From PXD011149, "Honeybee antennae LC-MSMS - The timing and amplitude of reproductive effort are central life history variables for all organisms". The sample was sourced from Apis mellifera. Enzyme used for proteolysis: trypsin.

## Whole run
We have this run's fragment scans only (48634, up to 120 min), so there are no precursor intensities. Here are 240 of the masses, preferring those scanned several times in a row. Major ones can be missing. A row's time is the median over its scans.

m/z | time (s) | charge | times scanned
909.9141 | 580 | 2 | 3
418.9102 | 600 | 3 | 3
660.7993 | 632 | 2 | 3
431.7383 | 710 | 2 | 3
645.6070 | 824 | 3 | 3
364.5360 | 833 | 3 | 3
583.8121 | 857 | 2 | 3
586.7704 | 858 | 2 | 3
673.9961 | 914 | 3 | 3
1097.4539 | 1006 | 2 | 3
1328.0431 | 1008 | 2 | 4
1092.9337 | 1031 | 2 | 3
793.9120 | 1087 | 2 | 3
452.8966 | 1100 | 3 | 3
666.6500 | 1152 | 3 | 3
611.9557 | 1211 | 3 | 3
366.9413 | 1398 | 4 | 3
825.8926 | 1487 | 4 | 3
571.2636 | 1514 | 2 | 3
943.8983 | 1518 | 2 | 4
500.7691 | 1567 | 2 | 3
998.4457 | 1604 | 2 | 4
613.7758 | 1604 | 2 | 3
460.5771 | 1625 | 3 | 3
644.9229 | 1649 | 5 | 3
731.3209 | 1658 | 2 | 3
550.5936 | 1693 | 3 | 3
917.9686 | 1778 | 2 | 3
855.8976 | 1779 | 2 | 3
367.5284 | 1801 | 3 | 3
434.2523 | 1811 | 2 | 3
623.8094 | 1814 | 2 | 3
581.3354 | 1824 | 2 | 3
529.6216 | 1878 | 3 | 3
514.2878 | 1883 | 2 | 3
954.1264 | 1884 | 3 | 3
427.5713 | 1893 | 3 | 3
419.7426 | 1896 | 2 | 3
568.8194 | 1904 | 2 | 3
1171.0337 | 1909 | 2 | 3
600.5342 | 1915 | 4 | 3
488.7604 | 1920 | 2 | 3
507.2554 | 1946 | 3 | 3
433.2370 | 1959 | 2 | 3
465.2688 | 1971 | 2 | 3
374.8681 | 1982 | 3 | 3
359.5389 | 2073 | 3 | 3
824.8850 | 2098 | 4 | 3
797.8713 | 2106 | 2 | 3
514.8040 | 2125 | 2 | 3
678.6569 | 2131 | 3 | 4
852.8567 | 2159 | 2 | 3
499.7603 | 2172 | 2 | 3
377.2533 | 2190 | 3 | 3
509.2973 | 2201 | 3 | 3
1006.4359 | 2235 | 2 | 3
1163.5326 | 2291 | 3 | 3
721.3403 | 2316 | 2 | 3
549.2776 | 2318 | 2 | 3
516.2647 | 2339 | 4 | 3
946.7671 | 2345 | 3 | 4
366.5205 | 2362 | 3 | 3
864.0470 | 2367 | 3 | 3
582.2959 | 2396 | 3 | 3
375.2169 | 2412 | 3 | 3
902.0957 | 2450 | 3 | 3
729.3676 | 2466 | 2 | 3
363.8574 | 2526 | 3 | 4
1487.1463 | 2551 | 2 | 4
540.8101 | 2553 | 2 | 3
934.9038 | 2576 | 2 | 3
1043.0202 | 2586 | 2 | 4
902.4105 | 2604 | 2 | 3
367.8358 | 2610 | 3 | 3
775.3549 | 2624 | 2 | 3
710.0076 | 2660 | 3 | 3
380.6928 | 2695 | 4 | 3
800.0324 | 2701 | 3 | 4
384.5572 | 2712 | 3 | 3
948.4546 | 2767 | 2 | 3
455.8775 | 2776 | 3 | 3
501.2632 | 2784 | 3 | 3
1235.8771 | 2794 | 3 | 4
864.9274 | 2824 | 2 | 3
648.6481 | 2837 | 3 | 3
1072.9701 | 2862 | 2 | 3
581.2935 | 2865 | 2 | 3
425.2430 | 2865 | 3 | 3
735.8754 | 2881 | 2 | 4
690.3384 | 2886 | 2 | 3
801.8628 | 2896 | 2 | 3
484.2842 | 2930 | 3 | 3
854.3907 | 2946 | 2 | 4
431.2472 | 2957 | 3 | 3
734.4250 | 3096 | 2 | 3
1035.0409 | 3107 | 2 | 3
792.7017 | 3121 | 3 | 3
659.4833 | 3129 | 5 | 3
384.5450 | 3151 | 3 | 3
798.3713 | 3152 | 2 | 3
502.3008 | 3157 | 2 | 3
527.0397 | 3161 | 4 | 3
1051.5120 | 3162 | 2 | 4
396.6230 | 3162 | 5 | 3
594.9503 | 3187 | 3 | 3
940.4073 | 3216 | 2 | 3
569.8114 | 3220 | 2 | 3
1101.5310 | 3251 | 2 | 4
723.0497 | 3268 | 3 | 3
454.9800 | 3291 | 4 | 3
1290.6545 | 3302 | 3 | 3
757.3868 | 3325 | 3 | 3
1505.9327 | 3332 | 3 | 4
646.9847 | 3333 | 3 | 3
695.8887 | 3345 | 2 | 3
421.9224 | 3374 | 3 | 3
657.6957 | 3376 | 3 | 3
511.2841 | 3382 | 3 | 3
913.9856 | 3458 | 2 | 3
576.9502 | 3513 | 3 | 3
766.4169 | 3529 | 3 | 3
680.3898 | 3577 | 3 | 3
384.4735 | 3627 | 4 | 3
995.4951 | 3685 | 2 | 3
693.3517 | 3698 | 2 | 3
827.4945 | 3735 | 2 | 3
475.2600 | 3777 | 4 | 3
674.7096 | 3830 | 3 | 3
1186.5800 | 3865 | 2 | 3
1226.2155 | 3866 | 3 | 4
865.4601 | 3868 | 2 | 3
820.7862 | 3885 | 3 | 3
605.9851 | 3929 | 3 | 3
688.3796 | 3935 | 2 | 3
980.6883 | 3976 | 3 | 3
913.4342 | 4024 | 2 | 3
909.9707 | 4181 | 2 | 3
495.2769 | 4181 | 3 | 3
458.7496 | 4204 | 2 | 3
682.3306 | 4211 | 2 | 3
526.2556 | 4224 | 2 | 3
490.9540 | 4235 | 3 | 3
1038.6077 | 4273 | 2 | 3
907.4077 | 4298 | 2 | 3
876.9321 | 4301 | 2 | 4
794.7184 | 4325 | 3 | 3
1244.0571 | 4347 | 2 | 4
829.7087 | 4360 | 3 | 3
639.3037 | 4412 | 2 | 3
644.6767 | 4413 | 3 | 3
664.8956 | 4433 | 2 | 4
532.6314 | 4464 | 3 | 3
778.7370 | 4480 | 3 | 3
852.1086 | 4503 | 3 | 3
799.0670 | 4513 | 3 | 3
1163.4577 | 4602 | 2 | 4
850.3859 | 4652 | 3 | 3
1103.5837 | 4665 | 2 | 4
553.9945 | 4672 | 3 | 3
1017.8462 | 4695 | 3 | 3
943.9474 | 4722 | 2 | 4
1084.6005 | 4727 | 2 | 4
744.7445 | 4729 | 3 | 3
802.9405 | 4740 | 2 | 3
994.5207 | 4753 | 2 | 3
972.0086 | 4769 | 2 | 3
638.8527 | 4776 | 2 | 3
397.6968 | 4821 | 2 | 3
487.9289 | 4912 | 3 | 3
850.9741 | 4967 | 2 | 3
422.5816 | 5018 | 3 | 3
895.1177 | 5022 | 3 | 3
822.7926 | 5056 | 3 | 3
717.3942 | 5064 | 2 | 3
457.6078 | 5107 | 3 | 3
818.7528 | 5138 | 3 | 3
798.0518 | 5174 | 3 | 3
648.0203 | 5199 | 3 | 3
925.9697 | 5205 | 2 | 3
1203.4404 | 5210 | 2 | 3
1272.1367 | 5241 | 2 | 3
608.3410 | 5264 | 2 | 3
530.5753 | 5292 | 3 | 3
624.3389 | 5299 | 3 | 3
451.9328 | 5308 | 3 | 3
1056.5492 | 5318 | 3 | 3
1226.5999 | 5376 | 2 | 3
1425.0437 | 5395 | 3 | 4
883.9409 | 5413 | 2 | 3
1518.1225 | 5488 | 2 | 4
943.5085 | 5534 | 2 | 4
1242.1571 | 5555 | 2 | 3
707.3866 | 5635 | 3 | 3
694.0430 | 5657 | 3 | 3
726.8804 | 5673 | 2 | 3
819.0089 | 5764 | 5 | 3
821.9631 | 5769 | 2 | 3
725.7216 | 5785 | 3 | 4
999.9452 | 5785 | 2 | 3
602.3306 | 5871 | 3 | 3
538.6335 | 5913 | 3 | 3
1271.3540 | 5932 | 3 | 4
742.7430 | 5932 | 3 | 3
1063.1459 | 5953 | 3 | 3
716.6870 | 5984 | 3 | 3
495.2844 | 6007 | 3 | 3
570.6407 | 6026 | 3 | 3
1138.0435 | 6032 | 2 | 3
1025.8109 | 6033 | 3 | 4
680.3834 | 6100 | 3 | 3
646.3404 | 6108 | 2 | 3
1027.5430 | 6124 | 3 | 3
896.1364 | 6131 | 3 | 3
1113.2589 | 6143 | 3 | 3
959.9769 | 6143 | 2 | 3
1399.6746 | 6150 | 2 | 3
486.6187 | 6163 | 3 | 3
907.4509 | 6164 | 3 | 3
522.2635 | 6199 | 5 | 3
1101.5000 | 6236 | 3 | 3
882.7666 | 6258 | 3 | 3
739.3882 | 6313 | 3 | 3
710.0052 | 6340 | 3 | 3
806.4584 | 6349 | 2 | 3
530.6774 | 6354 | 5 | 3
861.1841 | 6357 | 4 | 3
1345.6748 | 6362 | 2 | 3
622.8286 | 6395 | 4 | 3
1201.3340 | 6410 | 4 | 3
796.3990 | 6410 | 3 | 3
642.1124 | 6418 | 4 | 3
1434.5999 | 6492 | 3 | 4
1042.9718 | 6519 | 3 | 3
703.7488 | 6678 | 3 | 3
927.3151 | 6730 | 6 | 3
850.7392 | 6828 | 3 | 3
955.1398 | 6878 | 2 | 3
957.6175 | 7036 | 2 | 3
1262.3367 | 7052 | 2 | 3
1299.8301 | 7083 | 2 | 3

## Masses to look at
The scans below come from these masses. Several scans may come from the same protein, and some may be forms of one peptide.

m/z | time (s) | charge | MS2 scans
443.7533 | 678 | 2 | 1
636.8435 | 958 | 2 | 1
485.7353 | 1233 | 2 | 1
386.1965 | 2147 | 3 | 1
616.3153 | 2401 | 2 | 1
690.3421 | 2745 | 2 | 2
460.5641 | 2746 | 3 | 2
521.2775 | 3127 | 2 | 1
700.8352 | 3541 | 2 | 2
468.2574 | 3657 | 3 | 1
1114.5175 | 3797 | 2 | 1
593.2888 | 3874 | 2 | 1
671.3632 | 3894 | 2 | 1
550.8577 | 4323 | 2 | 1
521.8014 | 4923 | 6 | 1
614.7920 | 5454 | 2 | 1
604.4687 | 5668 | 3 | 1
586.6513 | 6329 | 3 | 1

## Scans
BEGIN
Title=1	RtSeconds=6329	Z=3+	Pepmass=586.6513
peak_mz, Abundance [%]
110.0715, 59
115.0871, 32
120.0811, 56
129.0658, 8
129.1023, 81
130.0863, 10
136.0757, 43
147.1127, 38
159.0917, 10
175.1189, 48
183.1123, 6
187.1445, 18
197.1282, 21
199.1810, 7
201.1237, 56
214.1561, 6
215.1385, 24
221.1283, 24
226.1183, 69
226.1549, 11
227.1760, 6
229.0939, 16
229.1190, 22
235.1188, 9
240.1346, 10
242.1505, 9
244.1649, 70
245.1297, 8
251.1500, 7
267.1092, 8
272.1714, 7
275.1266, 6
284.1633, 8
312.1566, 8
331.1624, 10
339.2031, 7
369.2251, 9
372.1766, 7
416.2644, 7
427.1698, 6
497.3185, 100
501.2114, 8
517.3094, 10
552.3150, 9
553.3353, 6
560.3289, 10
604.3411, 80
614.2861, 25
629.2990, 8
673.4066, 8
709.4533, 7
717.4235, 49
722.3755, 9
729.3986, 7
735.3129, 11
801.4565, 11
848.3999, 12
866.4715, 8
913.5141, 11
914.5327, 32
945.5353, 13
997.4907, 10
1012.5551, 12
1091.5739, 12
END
Ions assigned: y1 175.1189 | y3 416.2644 | y4 517.3094 | y5 604.3411 | y6 717.4235 | y8 945.5353 | b2 229.0939
ID: NNASEIALDILSTIQR
Chance of being right: 99%
From: Pentatricopeptide repeat-containing protein 2, mitochondrial (LOC552071, A0A7M7GLW3)

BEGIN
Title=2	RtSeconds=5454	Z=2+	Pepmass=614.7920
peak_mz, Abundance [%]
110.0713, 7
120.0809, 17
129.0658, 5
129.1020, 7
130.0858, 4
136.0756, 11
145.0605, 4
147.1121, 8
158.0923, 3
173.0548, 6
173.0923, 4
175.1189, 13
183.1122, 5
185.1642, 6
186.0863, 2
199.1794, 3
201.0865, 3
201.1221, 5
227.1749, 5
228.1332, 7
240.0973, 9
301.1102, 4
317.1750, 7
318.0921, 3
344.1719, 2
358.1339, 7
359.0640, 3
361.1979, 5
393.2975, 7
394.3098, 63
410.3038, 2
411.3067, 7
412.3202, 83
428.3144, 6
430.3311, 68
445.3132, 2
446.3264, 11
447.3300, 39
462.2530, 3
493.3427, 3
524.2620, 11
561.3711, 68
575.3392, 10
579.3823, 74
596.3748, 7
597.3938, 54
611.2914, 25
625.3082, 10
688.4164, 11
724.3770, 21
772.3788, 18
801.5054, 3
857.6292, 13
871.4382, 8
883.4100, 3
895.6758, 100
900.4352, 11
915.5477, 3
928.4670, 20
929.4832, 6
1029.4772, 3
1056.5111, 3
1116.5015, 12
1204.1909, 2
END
Ions assigned: y1 175.1189 | y2 361.1979 | y3 524.2620 | y4 611.2914 | y5 724.3770 | y6 871.4382 | y7 928.4670 | y8 1056.5111 | b1 173.0548 | b2 301.1102 | b3 358.1339 | y1-NH3 158.0923 | y2-NH3 344.1719 | a1 145.0605 | Imm-F 120.0809 | Imm-Y 136.0756
ID: [Carbamyl]-EQGFLSYWR
Chance of being right: 90%
From: ADP/ATP translocase (Ant, Q6VQ13)

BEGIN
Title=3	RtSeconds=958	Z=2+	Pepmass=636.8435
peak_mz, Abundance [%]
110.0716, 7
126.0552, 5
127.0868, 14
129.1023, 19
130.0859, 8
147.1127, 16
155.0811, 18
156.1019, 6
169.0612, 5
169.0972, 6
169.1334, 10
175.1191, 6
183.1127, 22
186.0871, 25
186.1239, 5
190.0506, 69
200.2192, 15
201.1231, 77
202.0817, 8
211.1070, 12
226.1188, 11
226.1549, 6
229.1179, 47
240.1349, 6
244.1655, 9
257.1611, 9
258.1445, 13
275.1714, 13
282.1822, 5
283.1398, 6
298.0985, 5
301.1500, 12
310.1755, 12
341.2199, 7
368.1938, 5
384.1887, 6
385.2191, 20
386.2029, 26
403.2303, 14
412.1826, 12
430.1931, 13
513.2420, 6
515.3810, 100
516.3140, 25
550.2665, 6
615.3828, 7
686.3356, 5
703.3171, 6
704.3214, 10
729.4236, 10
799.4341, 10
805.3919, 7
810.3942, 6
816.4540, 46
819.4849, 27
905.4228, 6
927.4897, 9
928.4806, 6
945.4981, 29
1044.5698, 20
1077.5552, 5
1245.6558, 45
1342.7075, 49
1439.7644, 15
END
Ions assigned: y1 147.1127 | y2 275.1714 | y3 403.2303 | y4 516.3140 | y5 615.3828 | y6 729.4236 | y7 816.4540 | y8 945.4981 | y9 1044.5698 | b2 229.1179 | y1-H2O 129.1023 | y1-NH3 130.0859 | y2-H2O 257.1611 | y2-NH3 258.1445 | y3-H2O 385.2191 | y3-NH3 386.2029 | y7-NH3 799.4341 | y8-H2O 927.4897 | y8-NH3 928.4806 | b2-H2O 211.1070 | b3-H2O 310.1755 | a2 201.1231 | internal SNV-H2O 283.1398 | internal SNV 301.1500 | internal VIQ 341.2199 | internal VESN 430.1931
ID: EVVESNVIQQK
Chance of being right: 99%
From: Pentatricopeptide repeat-containing protein 2, mitochondrial (LOC552071, A0A7M7GLW3)

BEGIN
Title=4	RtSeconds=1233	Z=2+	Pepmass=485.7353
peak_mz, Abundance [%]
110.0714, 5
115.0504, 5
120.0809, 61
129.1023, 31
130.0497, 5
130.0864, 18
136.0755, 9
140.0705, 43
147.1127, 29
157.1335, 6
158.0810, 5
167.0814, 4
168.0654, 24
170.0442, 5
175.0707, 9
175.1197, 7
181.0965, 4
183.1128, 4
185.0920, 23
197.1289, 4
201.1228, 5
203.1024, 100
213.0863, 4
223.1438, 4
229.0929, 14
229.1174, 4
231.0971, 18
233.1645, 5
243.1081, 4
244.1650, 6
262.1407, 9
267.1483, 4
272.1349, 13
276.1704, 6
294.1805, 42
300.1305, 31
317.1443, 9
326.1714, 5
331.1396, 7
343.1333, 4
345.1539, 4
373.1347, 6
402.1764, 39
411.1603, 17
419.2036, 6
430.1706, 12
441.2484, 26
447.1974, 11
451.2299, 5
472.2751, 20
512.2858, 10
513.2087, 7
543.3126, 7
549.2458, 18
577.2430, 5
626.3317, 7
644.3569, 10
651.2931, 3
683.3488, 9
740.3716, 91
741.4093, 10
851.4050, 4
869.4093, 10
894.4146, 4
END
Ions assigned: y1 147.1127 | y2 294.1805 | y3 441.2484 | y4 512.2858 | y5 626.3317 | y6 683.3488 | y7 740.3716 | y8 869.4093 | b2 231.0971 | y1-H2O 129.1023 | y1-NH3 130.0864 | y2-H2O 276.1704 | y8-H2O 851.4050 | b2-H2O 213.0863 | a2 203.1024 | internal GG 115.0504 | internal GGN 229.0929 | internal GNA 243.1081 | internal GGNA 300.1305 | Imm-F 120.0809
ID: TEGGNAFFK
Chance of being right: 99%
From: ADP/ATP translocase (Ant, Q6VQ13)

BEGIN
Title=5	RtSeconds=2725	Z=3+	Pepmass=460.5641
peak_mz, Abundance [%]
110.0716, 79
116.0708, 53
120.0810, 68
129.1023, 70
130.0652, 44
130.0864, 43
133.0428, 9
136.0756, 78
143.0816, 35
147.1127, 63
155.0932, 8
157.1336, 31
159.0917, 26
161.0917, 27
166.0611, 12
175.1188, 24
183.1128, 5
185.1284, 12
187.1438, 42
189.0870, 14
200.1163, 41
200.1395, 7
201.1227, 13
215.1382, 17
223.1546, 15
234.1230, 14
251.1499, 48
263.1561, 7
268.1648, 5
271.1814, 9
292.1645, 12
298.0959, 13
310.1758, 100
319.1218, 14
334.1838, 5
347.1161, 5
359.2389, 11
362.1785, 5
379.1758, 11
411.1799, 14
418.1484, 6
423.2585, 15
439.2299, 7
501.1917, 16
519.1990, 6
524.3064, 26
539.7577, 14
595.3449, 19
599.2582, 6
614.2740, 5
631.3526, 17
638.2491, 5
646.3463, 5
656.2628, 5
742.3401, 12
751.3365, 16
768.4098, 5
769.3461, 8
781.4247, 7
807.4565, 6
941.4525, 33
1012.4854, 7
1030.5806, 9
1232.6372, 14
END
Ions assigned: y1 147.1127 | y2 310.1758 | y3 423.2585 | y4 524.3064 | y5 595.3449 | y6 781.4247 | y7 941.4525 | y8 2+ 539.7577 | b2 189.0870 | b4 439.2299 | b5 599.2582 | y1-H2O 129.1023 | y1-NH3 130.0864 | y2-H2O 292.1645 | a2 161.0917 | internal TL-CO 187.1438 | internal TL 215.1382 | internal LH-CO 223.1546 | internal LH 251.1499 | internal HC[Carbamidomethyl] 298.0959 | internal C[Carbamidomethyl]W-CO 319.1218 | internal C[Carbamidomethyl]W 347.1161 | internal LHC[Carbamidomethyl] 411.1799 | internal C[Carbamidomethyl]WAT 519.1990 | Imm-H 110.0716 | Imm-C(cam) 133.0428 | Imm-Y 136.0756 | Imm-W 159.0917
ID: STLHC[Carbamidomethyl]WATIYK
Chance of being right: 99%
From: ADP/ATP translocase (Ant, Q6VQ13)

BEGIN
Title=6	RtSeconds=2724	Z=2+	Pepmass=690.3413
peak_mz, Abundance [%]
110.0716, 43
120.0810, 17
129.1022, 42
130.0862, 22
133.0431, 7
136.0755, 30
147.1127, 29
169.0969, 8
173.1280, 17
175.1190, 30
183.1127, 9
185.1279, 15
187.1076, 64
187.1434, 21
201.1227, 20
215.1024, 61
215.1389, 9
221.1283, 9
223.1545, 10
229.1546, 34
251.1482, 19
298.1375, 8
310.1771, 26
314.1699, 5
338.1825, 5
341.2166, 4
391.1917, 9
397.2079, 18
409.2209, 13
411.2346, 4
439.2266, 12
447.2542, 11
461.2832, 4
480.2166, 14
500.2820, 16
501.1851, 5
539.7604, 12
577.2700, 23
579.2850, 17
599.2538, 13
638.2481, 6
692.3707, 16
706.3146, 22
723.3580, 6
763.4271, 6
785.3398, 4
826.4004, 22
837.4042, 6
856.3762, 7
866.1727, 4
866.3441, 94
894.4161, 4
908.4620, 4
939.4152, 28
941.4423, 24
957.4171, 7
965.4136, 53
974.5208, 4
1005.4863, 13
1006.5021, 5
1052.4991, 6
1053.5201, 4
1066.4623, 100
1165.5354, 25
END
The same neutral mass as scan 5, at another charge and at about the same time. Recurring here: that scan's b4, b5, y1, y2, y7 and y8 2+.
Ions assigned: y1 147.1127 | y2 310.1771 | y7 941.4423 | y8 2+ 539.7604 | b4 439.2266 | b5 599.2538 | b6 785.3398 | b7 856.3762 | b8 957.4171 | y1-H2O 129.1022 | y1-NH3 130.0862 | y6-H2O 763.4271 | b8-H2O 939.4152 | b9-H2O 1052.4991 | a4 411.2346 | Imm-H 110.0716 | Imm-C(cam) 133.0431 | Imm-Y 136.0755
ID: STLHC[Carbamidomethyl]WATIYK
Chance of being right: 98%
From: ADP/ATP translocase (Ant, Q6VQ13)

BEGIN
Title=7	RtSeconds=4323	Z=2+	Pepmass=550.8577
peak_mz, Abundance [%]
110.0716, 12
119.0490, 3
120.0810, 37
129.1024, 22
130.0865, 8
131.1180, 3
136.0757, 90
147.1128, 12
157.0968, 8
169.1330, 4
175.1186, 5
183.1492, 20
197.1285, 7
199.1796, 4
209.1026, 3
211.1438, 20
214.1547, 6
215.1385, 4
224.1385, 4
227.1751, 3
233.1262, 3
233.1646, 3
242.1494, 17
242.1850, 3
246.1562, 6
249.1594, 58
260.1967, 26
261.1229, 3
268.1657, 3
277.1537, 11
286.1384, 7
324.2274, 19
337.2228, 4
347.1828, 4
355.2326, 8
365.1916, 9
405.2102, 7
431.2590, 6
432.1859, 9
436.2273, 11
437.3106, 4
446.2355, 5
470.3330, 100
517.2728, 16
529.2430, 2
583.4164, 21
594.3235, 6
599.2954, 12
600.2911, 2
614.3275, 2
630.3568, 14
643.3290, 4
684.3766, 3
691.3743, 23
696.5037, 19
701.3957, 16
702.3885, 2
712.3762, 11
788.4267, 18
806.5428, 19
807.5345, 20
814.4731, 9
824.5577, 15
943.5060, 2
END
Ions assigned: y1 147.1128 | y2 260.1967 | y4 470.3330 | y5 583.4164 | y6 696.5037 | y7 824.5577 | b2 277.1537 | b3 405.2102 | y1-H2O 129.1024 | y1-NH3 130.0865 | y2-H2O 242.1850 | y7-NH3 807.5345 | a2 249.1594 | internal IP-CO 183.1492 | internal II-CO 199.1796 | internal IP 211.1438 | internal LQ-CO 214.1547 | internal II 227.1751 | internal LQ 242.1494 | internal IIP 324.2274 | internal LQI 355.2326 | internal IIPI 437.3106 | Imm-Y 136.0757
ID: YLQIIPILK
Chance of being right: 99%
From: Pentatricopeptide repeat-containing protein 2, mitochondrial (LOC552071, A0A7M7GLW3)
Likely interfering peptide: NLHAYLFPPYGNIK, charge 3, m/z 549.63; its peaks: b3 365.1916 | y4 431.2590 | b4 436.2273 | y5 594.3235 | b5 599.2954 | y6 691.3743 | b6 712.3762 | y7 788.4267

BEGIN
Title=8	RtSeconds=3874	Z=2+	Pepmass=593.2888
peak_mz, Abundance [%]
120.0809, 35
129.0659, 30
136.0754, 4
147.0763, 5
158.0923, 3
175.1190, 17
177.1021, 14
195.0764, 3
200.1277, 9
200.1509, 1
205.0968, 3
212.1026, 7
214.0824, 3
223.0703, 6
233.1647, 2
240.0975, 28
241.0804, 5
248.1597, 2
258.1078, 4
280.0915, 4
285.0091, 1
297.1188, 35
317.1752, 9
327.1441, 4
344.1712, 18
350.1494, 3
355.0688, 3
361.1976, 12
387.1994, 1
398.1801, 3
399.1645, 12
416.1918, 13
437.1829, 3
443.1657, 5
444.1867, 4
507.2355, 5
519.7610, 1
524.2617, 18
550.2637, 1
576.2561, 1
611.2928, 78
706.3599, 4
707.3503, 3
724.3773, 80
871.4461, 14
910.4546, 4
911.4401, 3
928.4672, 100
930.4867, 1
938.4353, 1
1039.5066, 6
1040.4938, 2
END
Relative to scan 2, this peptide measures about 43.01 Da lighter. Recurring here: that scan's y1, y2, y3, y4, y5, y6 and y7. Shifted by that mass: that scan's b2 to 258.1078.
Ions assigned: y1 175.1190 | y2 361.1976 | y3 524.2617 | y4 611.2928 | y5 724.3773 | y6 871.4461 | y7 928.4672 | b2 258.1078 | y1-NH3 158.0923 | y2-NH3 344.1712 | y3-NH3 507.2355 | y5-H2O 706.3599 | y5-NH3 707.3503 | y7-H2O 910.4546 | y7-NH3 911.4401 | y8-NH3 1039.5066 | y8-H2O 2+ 519.7610 | b2-H2O 240.0975 | b2-NH3 241.0804 | b3-H2O 297.1188 | b4-H2O 444.1867 | internal GF-CO 177.1021 | internal GF 205.0968 | internal YW 350.1494 | internal SYW 437.1829 | internal LSYW 550.2637 | Imm-F 120.0809 | Imm-Y 136.0754
ID: EQGFLSYWR
Chance of being right: 99%
From: ADP/ATP translocase (Ant, Q6VQ13)

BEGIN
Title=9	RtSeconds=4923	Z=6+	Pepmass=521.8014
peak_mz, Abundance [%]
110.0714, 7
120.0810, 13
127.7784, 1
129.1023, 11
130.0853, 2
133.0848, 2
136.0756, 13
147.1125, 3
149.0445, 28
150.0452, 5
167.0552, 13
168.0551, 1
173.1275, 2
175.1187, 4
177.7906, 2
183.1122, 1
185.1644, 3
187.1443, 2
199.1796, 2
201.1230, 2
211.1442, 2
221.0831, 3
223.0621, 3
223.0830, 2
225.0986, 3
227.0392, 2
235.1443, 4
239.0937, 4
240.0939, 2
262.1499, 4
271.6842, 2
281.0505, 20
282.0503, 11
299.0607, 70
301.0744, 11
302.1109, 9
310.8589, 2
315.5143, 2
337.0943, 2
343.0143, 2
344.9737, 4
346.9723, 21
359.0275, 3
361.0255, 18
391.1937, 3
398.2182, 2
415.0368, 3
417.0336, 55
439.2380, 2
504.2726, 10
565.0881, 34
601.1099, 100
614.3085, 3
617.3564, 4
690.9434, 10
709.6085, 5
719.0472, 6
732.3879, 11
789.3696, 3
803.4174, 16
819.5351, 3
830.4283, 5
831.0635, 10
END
Ions assigned: nothing assigned
ID: no peptide assigned

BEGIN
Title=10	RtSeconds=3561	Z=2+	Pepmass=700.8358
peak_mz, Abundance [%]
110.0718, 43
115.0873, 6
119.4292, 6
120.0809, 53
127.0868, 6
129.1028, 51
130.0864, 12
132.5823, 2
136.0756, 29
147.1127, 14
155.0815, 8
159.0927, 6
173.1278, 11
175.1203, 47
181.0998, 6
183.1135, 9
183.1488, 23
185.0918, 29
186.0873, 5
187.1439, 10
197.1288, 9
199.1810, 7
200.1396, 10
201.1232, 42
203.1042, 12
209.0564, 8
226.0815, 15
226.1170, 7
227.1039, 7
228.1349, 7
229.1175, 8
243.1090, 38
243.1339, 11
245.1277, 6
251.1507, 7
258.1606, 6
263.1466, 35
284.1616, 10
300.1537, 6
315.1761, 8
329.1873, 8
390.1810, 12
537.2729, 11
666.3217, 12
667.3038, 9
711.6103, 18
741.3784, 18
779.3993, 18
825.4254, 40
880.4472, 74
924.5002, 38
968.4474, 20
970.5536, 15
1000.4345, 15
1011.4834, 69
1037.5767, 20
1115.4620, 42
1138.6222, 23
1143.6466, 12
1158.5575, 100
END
Ions assigned: y1 175.1203 | y4 537.2729 | y5 666.3217 | y6 779.3993 | y7 880.4472 | y8 1011.4834 | y9 1158.5575 | b2 243.1090 | b3 390.1810 | b2-NH3 226.0815 | Imm-F 120.0809
ID: NQFMTIENTFR
Chance of being right: 99%
From: Pentatricopeptide repeat-containing protein 2, mitochondrial (LOC552071, A0A7M7GLW3)

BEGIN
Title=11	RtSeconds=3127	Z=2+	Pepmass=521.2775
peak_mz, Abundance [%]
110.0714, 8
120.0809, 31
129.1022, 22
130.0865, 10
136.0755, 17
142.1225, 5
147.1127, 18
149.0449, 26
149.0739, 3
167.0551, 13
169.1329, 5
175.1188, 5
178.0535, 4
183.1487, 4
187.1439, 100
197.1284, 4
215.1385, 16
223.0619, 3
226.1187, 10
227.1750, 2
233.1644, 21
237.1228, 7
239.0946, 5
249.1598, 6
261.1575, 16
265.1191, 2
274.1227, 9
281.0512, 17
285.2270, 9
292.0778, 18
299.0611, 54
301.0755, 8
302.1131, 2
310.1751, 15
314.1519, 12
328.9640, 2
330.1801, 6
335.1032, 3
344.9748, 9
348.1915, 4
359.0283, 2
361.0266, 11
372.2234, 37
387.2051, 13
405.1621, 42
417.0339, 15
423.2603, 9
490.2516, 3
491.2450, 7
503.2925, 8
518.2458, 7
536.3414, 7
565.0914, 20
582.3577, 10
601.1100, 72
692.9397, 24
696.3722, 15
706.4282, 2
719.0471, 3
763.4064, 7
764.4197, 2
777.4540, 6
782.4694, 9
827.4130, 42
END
Ions assigned: y1 147.1127 | y2 310.1751 | y3 423.2603 | y4 536.3414 | y5 696.3722 | y6 827.4130 | b2 215.1385 | y1-H2O 129.1022 | y1-NH3 130.0865 | b2-H2O 197.1284 | a2 187.1439 | internal C[Carbamidomethyl]LL 387.2051 | internal LMC[Carbamidomethyl] 405.1621 | internal LMC[Carbamidomethyl]L 518.2458 | Imm-Y 136.0755
ID: TLMC[Carbamidomethyl]LLYK
Chance of being right: 99%
From: Pentatricopeptide repeat-containing protein 2, mitochondrial (LOC552071, A0A7M7GLW3)
Likely interfering peptide: FLSLPIPQK, charge 2, m/z 521.82; its peaks: b2 261.1575 | b3 348.1915 | y3 372.2234 | y5 582.3577 | y7 782.4694

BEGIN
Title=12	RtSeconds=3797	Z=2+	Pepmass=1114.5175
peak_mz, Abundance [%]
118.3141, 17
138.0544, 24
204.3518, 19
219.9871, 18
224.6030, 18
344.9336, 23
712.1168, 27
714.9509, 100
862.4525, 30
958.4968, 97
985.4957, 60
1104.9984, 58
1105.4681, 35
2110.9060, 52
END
Ions assigned: nothing assigned
ID: unknown

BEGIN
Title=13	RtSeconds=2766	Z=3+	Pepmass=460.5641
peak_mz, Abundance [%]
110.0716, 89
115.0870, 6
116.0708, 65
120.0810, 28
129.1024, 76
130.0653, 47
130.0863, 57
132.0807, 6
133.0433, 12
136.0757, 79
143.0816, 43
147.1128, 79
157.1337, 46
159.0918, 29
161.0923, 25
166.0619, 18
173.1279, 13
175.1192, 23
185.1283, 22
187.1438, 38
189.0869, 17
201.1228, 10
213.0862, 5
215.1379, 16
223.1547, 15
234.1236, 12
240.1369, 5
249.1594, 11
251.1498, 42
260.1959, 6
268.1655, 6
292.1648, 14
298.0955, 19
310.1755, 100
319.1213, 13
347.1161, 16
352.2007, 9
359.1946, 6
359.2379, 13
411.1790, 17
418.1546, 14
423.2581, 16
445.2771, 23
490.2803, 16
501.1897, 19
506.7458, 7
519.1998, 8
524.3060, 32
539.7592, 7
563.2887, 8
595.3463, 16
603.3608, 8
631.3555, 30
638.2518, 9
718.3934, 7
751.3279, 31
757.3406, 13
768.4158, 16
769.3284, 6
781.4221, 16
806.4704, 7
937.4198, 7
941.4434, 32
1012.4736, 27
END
The same precursor as scan 5. The peaks in common include that scan's y1, y2, y3, y4, y5, y6, y7 and y8 2+.
Ions assigned: y1 147.1128 | y2 310.1755 | y3 423.2581 | y4 524.3060 | y5 595.3463 | y6 781.4221 | y7 941.4434 | y8 2+ 539.7592 | b2 189.0869 | y1-H2O 129.1024 | y1-NH3 130.0863 | y2-H2O 292.1648 | a2 161.0923 | internal LHC[Carbamidomethyl] 411.1790 | internal C[Carbamidomethyl]WA 418.1546 | internal C[Carbamidomethyl]WAT 519.1998 | Imm-H 110.0716 | Imm-C(cam) 133.0433 | Imm-Y 136.0757 | Imm-W 159.0918
ID: STLHC[Carbamidomethyl]WATIYK
Chance of being right: 99%
From: ADP/ATP translocase (Ant, Q6VQ13)

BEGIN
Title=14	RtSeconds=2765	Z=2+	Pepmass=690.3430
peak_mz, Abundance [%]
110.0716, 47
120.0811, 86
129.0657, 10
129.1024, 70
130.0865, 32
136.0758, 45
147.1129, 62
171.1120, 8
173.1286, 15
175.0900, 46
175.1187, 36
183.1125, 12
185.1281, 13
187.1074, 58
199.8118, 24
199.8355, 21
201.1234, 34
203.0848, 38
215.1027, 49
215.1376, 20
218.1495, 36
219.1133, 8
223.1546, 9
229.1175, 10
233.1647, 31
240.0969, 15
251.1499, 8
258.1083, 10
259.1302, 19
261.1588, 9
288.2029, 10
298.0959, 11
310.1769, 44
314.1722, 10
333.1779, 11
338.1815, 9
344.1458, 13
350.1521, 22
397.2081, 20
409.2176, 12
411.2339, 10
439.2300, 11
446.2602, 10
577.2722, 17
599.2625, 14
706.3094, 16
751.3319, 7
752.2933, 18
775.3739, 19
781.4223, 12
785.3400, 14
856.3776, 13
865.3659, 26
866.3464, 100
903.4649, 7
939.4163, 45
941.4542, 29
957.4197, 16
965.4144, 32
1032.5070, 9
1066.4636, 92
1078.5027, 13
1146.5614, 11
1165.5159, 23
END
The same neutral mass as scan 5, in a different charge state. Shared peaks include scan 5's b4, b5, y1, y2, y6 and y7.
Ions assigned: y1 147.1129 | y2 310.1769 | y6 781.4223 | y7 941.4542 | y8 1078.5027 | b4 439.2300 | b5 599.2625 | b6 785.3400 | b7 856.3776 | b8 957.4197 | y1-H2O 129.1024 | y1-NH3 130.0865 | b8-H2O 939.4163 | a4 411.2339 | Imm-H 110.0716 | Imm-Y 136.0758
ID: STLHC[Carbamidomethyl]WATIYK
Chance of being right: 98%
From: ADP/ATP translocase (Ant, Q6VQ13)

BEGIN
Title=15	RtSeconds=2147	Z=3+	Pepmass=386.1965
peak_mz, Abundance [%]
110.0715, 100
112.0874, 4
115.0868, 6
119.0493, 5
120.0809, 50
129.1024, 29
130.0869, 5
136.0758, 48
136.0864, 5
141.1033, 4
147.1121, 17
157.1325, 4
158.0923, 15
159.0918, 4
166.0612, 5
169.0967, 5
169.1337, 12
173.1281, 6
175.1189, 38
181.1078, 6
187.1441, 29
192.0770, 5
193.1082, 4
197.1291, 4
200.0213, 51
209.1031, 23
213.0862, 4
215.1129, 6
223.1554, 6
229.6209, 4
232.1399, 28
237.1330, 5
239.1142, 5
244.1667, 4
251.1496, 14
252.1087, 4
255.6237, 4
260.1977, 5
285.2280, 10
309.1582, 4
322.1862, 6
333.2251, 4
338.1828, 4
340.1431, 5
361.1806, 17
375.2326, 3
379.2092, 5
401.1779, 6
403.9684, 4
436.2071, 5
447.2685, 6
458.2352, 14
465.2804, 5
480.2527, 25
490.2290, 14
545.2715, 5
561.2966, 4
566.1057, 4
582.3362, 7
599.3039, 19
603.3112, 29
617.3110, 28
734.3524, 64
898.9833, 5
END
Ions assigned: y1 175.1189 | y2 232.1399 | y3 361.1806 | y4 490.2290 | y5 603.3112 | y6 734.3524 | y7 2+ 436.2071 | y1-NH3 158.0923 | y2-NH3 215.1129 | b2-H2O 197.1291 | a2 187.1441 | internal AH-CO 181.1078 | internal AH 209.1031 | internal LAH 322.1862 | internal AHM 340.1431 | Imm-H 110.0715 | Imm-R-NH3 112.0874
ID: TLAHMIEEGR
Chance of being right: 99%
From: Spermine synthase isoform X1 (410080, A0A7M7GZM3)

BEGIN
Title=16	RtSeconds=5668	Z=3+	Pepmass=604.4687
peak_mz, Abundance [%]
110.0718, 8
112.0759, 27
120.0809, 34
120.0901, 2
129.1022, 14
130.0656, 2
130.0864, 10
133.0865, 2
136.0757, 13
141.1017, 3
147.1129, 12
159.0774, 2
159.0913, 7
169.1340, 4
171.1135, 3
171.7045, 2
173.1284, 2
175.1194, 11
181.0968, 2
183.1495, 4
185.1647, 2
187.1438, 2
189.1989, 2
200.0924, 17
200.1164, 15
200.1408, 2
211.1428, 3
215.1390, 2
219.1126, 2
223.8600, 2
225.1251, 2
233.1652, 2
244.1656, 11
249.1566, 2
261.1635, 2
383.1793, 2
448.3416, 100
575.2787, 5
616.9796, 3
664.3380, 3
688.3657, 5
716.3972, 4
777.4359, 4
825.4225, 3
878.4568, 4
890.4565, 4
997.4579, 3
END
Ions assigned: nothing assigned
ID: unassigned

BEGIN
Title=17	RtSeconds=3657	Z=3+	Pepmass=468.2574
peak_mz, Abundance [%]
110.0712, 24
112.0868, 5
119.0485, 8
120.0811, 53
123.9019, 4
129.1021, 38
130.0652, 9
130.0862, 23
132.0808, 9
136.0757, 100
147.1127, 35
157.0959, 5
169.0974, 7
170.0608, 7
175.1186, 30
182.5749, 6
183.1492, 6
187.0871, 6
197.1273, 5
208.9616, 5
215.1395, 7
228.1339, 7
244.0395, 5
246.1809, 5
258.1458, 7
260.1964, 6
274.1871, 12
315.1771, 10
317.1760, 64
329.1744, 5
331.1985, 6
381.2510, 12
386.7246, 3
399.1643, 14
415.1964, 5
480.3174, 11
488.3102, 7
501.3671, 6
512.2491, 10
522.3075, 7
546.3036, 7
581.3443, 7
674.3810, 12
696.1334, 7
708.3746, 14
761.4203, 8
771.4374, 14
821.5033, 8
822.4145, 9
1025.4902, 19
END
Ions assigned: nothing assigned
ID: unassigned

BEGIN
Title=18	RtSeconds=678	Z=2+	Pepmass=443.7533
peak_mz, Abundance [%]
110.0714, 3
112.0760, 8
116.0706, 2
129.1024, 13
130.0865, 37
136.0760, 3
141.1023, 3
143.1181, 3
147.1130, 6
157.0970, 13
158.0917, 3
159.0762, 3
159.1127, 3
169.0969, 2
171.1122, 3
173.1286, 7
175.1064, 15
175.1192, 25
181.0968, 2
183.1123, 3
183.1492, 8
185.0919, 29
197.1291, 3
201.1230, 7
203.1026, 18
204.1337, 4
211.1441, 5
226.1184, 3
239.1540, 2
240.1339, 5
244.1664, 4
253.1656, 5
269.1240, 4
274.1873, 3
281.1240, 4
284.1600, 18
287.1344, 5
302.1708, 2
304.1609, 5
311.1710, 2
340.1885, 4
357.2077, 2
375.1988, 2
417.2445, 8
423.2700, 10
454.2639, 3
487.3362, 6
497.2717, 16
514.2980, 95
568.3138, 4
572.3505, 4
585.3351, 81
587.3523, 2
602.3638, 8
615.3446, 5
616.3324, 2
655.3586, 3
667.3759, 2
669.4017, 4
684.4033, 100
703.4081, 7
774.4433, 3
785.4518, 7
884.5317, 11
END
Ions assigned: y1 175.1192 | y2 304.1609 | y3 417.2445 | y4 514.2980 | y5 585.3351 | y6 684.4033 | y7 785.4518 | b2 203.1026 | b3 302.1708 | y1-NH3 158.0917 | y2-NH3 287.1344 | y4-NH3 497.2717 | y5-NH3 568.3138 | y6-NH3 667.3759 | b2-H2O 185.0919 | b3-H2O 284.1600 | a2 175.1064 | internal AP-CO 141.1023 | internal VA-CO 143.1181 | internal AP 169.0969 | internal VA 171.1122 | internal TV-CO 173.1286 | internal TV-H2O 183.1123 | internal PI-CO 183.1492 | internal TV 201.1230 | internal PI 211.1441 | internal PIE 340.1885
ID: TTVAPIER
Chance of being right: 99%
From: ADP/ATP translocase (Ant, Q6VQ13)

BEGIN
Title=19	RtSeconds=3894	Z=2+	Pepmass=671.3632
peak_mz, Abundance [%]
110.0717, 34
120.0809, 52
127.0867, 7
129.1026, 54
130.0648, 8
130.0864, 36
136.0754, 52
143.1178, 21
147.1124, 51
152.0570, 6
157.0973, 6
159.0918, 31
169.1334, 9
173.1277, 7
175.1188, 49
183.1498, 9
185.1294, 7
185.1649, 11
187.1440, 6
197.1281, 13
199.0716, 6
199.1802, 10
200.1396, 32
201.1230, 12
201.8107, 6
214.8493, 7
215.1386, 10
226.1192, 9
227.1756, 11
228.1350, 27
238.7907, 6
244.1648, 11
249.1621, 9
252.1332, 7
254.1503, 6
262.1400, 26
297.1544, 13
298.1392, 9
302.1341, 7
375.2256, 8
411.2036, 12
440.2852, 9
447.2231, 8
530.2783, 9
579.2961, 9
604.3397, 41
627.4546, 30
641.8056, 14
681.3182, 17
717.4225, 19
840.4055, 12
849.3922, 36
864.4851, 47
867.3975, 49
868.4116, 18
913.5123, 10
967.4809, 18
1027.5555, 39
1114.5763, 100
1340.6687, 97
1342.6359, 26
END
Ions assigned: y1 175.1188 | y6 604.3397 | y7 717.4225 | y8 864.4851 | y9 1027.5555 | y10 1114.5763 | b2 228.1350 | b3-H2O 297.1544 | b3-NH3 298.1392 | a2 200.1396 | Imm-F 120.0809 | Imm-Y 136.0754
ID: NLSYFLSGSVVR
Chance of being right: 99%
From: Riboflavin kinase (552134, A0A7M7GIZ7)

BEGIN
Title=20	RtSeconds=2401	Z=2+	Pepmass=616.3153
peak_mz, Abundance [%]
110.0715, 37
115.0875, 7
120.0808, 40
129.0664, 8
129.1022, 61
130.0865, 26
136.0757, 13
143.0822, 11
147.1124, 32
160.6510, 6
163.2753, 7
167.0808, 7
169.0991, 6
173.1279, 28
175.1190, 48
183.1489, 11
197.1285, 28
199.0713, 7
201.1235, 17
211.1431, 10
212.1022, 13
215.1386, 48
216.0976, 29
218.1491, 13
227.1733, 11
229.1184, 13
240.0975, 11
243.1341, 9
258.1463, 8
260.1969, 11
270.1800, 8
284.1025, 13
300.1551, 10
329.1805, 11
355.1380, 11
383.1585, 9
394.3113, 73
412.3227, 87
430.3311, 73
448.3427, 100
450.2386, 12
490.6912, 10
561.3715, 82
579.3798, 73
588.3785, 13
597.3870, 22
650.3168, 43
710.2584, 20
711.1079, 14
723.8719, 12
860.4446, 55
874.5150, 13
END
Ions assigned: y1 147.1124 | y2 218.1491 | y4 450.2386 | y6 650.3168 | y8 860.4446 | b2 243.1341 | y1-H2O 129.1022 | y1-NH3 130.0865 | y2-NH3 201.1235 | a2 215.1386
ID: ELEPLAEMTAK
Chance of being right: 90%
From: MOB kinase activator-like 3 (412626, A0A7M7H4M8)

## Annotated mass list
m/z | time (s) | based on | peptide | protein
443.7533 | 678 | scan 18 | TTVAPIER | Ant
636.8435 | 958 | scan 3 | EVVESNVIQQK | Pentatricopeptide repeat-containing protein 2, mitochondrial (A0A7M7GLW3)
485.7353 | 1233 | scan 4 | TEGGNAFFK | Ant
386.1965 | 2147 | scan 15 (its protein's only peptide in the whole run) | TLAHMIEEGR | Spermine synthase isoform X1 (A0A7M7GZM3) (rests on one peptide)
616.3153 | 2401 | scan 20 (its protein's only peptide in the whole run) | ELEPLAEMTAK | MOB kinase activator-like 3 (A0A7M7H4M8) (rests on one peptide)
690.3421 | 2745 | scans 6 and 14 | STLHC[Carbamidomethyl]WATIYK | Ant
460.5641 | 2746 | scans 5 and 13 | STLHC[Carbamidomethyl]WATIYK | Ant
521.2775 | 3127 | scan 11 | TLMC[Carbamidomethyl]LLYK | Pentatricopeptide repeat-containing protein 2, mitochondrial (A0A7M7GLW3)
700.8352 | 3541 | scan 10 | NQFMTIENTFR | Pentatricopeptide repeat-containing protein 2, mitochondrial (A0A7M7GLW3)
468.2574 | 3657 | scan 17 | unknown | -
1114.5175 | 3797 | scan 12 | unknown | -
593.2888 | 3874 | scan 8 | EQGFLSYWR | Ant
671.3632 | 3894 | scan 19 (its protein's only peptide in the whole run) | NLSYFLSGSVVR | Riboflavin kinase (A0A7M7GIZ7) (rests on one peptide)
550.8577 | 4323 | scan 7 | YLQIIPILK | Pentatricopeptide repeat-containing protein 2, mitochondrial (A0A7M7GLW3)
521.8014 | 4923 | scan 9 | unknown | -
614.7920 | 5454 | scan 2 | [Carbamyl]-EQGFLSYWR | Ant
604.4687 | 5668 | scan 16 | unknown | -
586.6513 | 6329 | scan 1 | NNASEIALDILSTIQR | Pentatricopeptide repeat-containing protein 2, mitochondrial (A0A7M7GLW3)

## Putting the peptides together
- Scans 1, 3, 7, 10 and 11: 5 peptides of Pentatricopeptide repeat-containing protein 2, mitochondrial (LOC552071, A0A7M7GLW3). These scans cover residues 53-63, 158-165, 239-254 and 274-293 of its 376 residues.
- Scans 2, 4, 5, 6, 8, 13, 14 and 18: 4 peptides of ADP/ATP translocase (Ant, Q6VQ13). These scans cover residues 26-33, 66-74 and 255-274 of its 300 residues.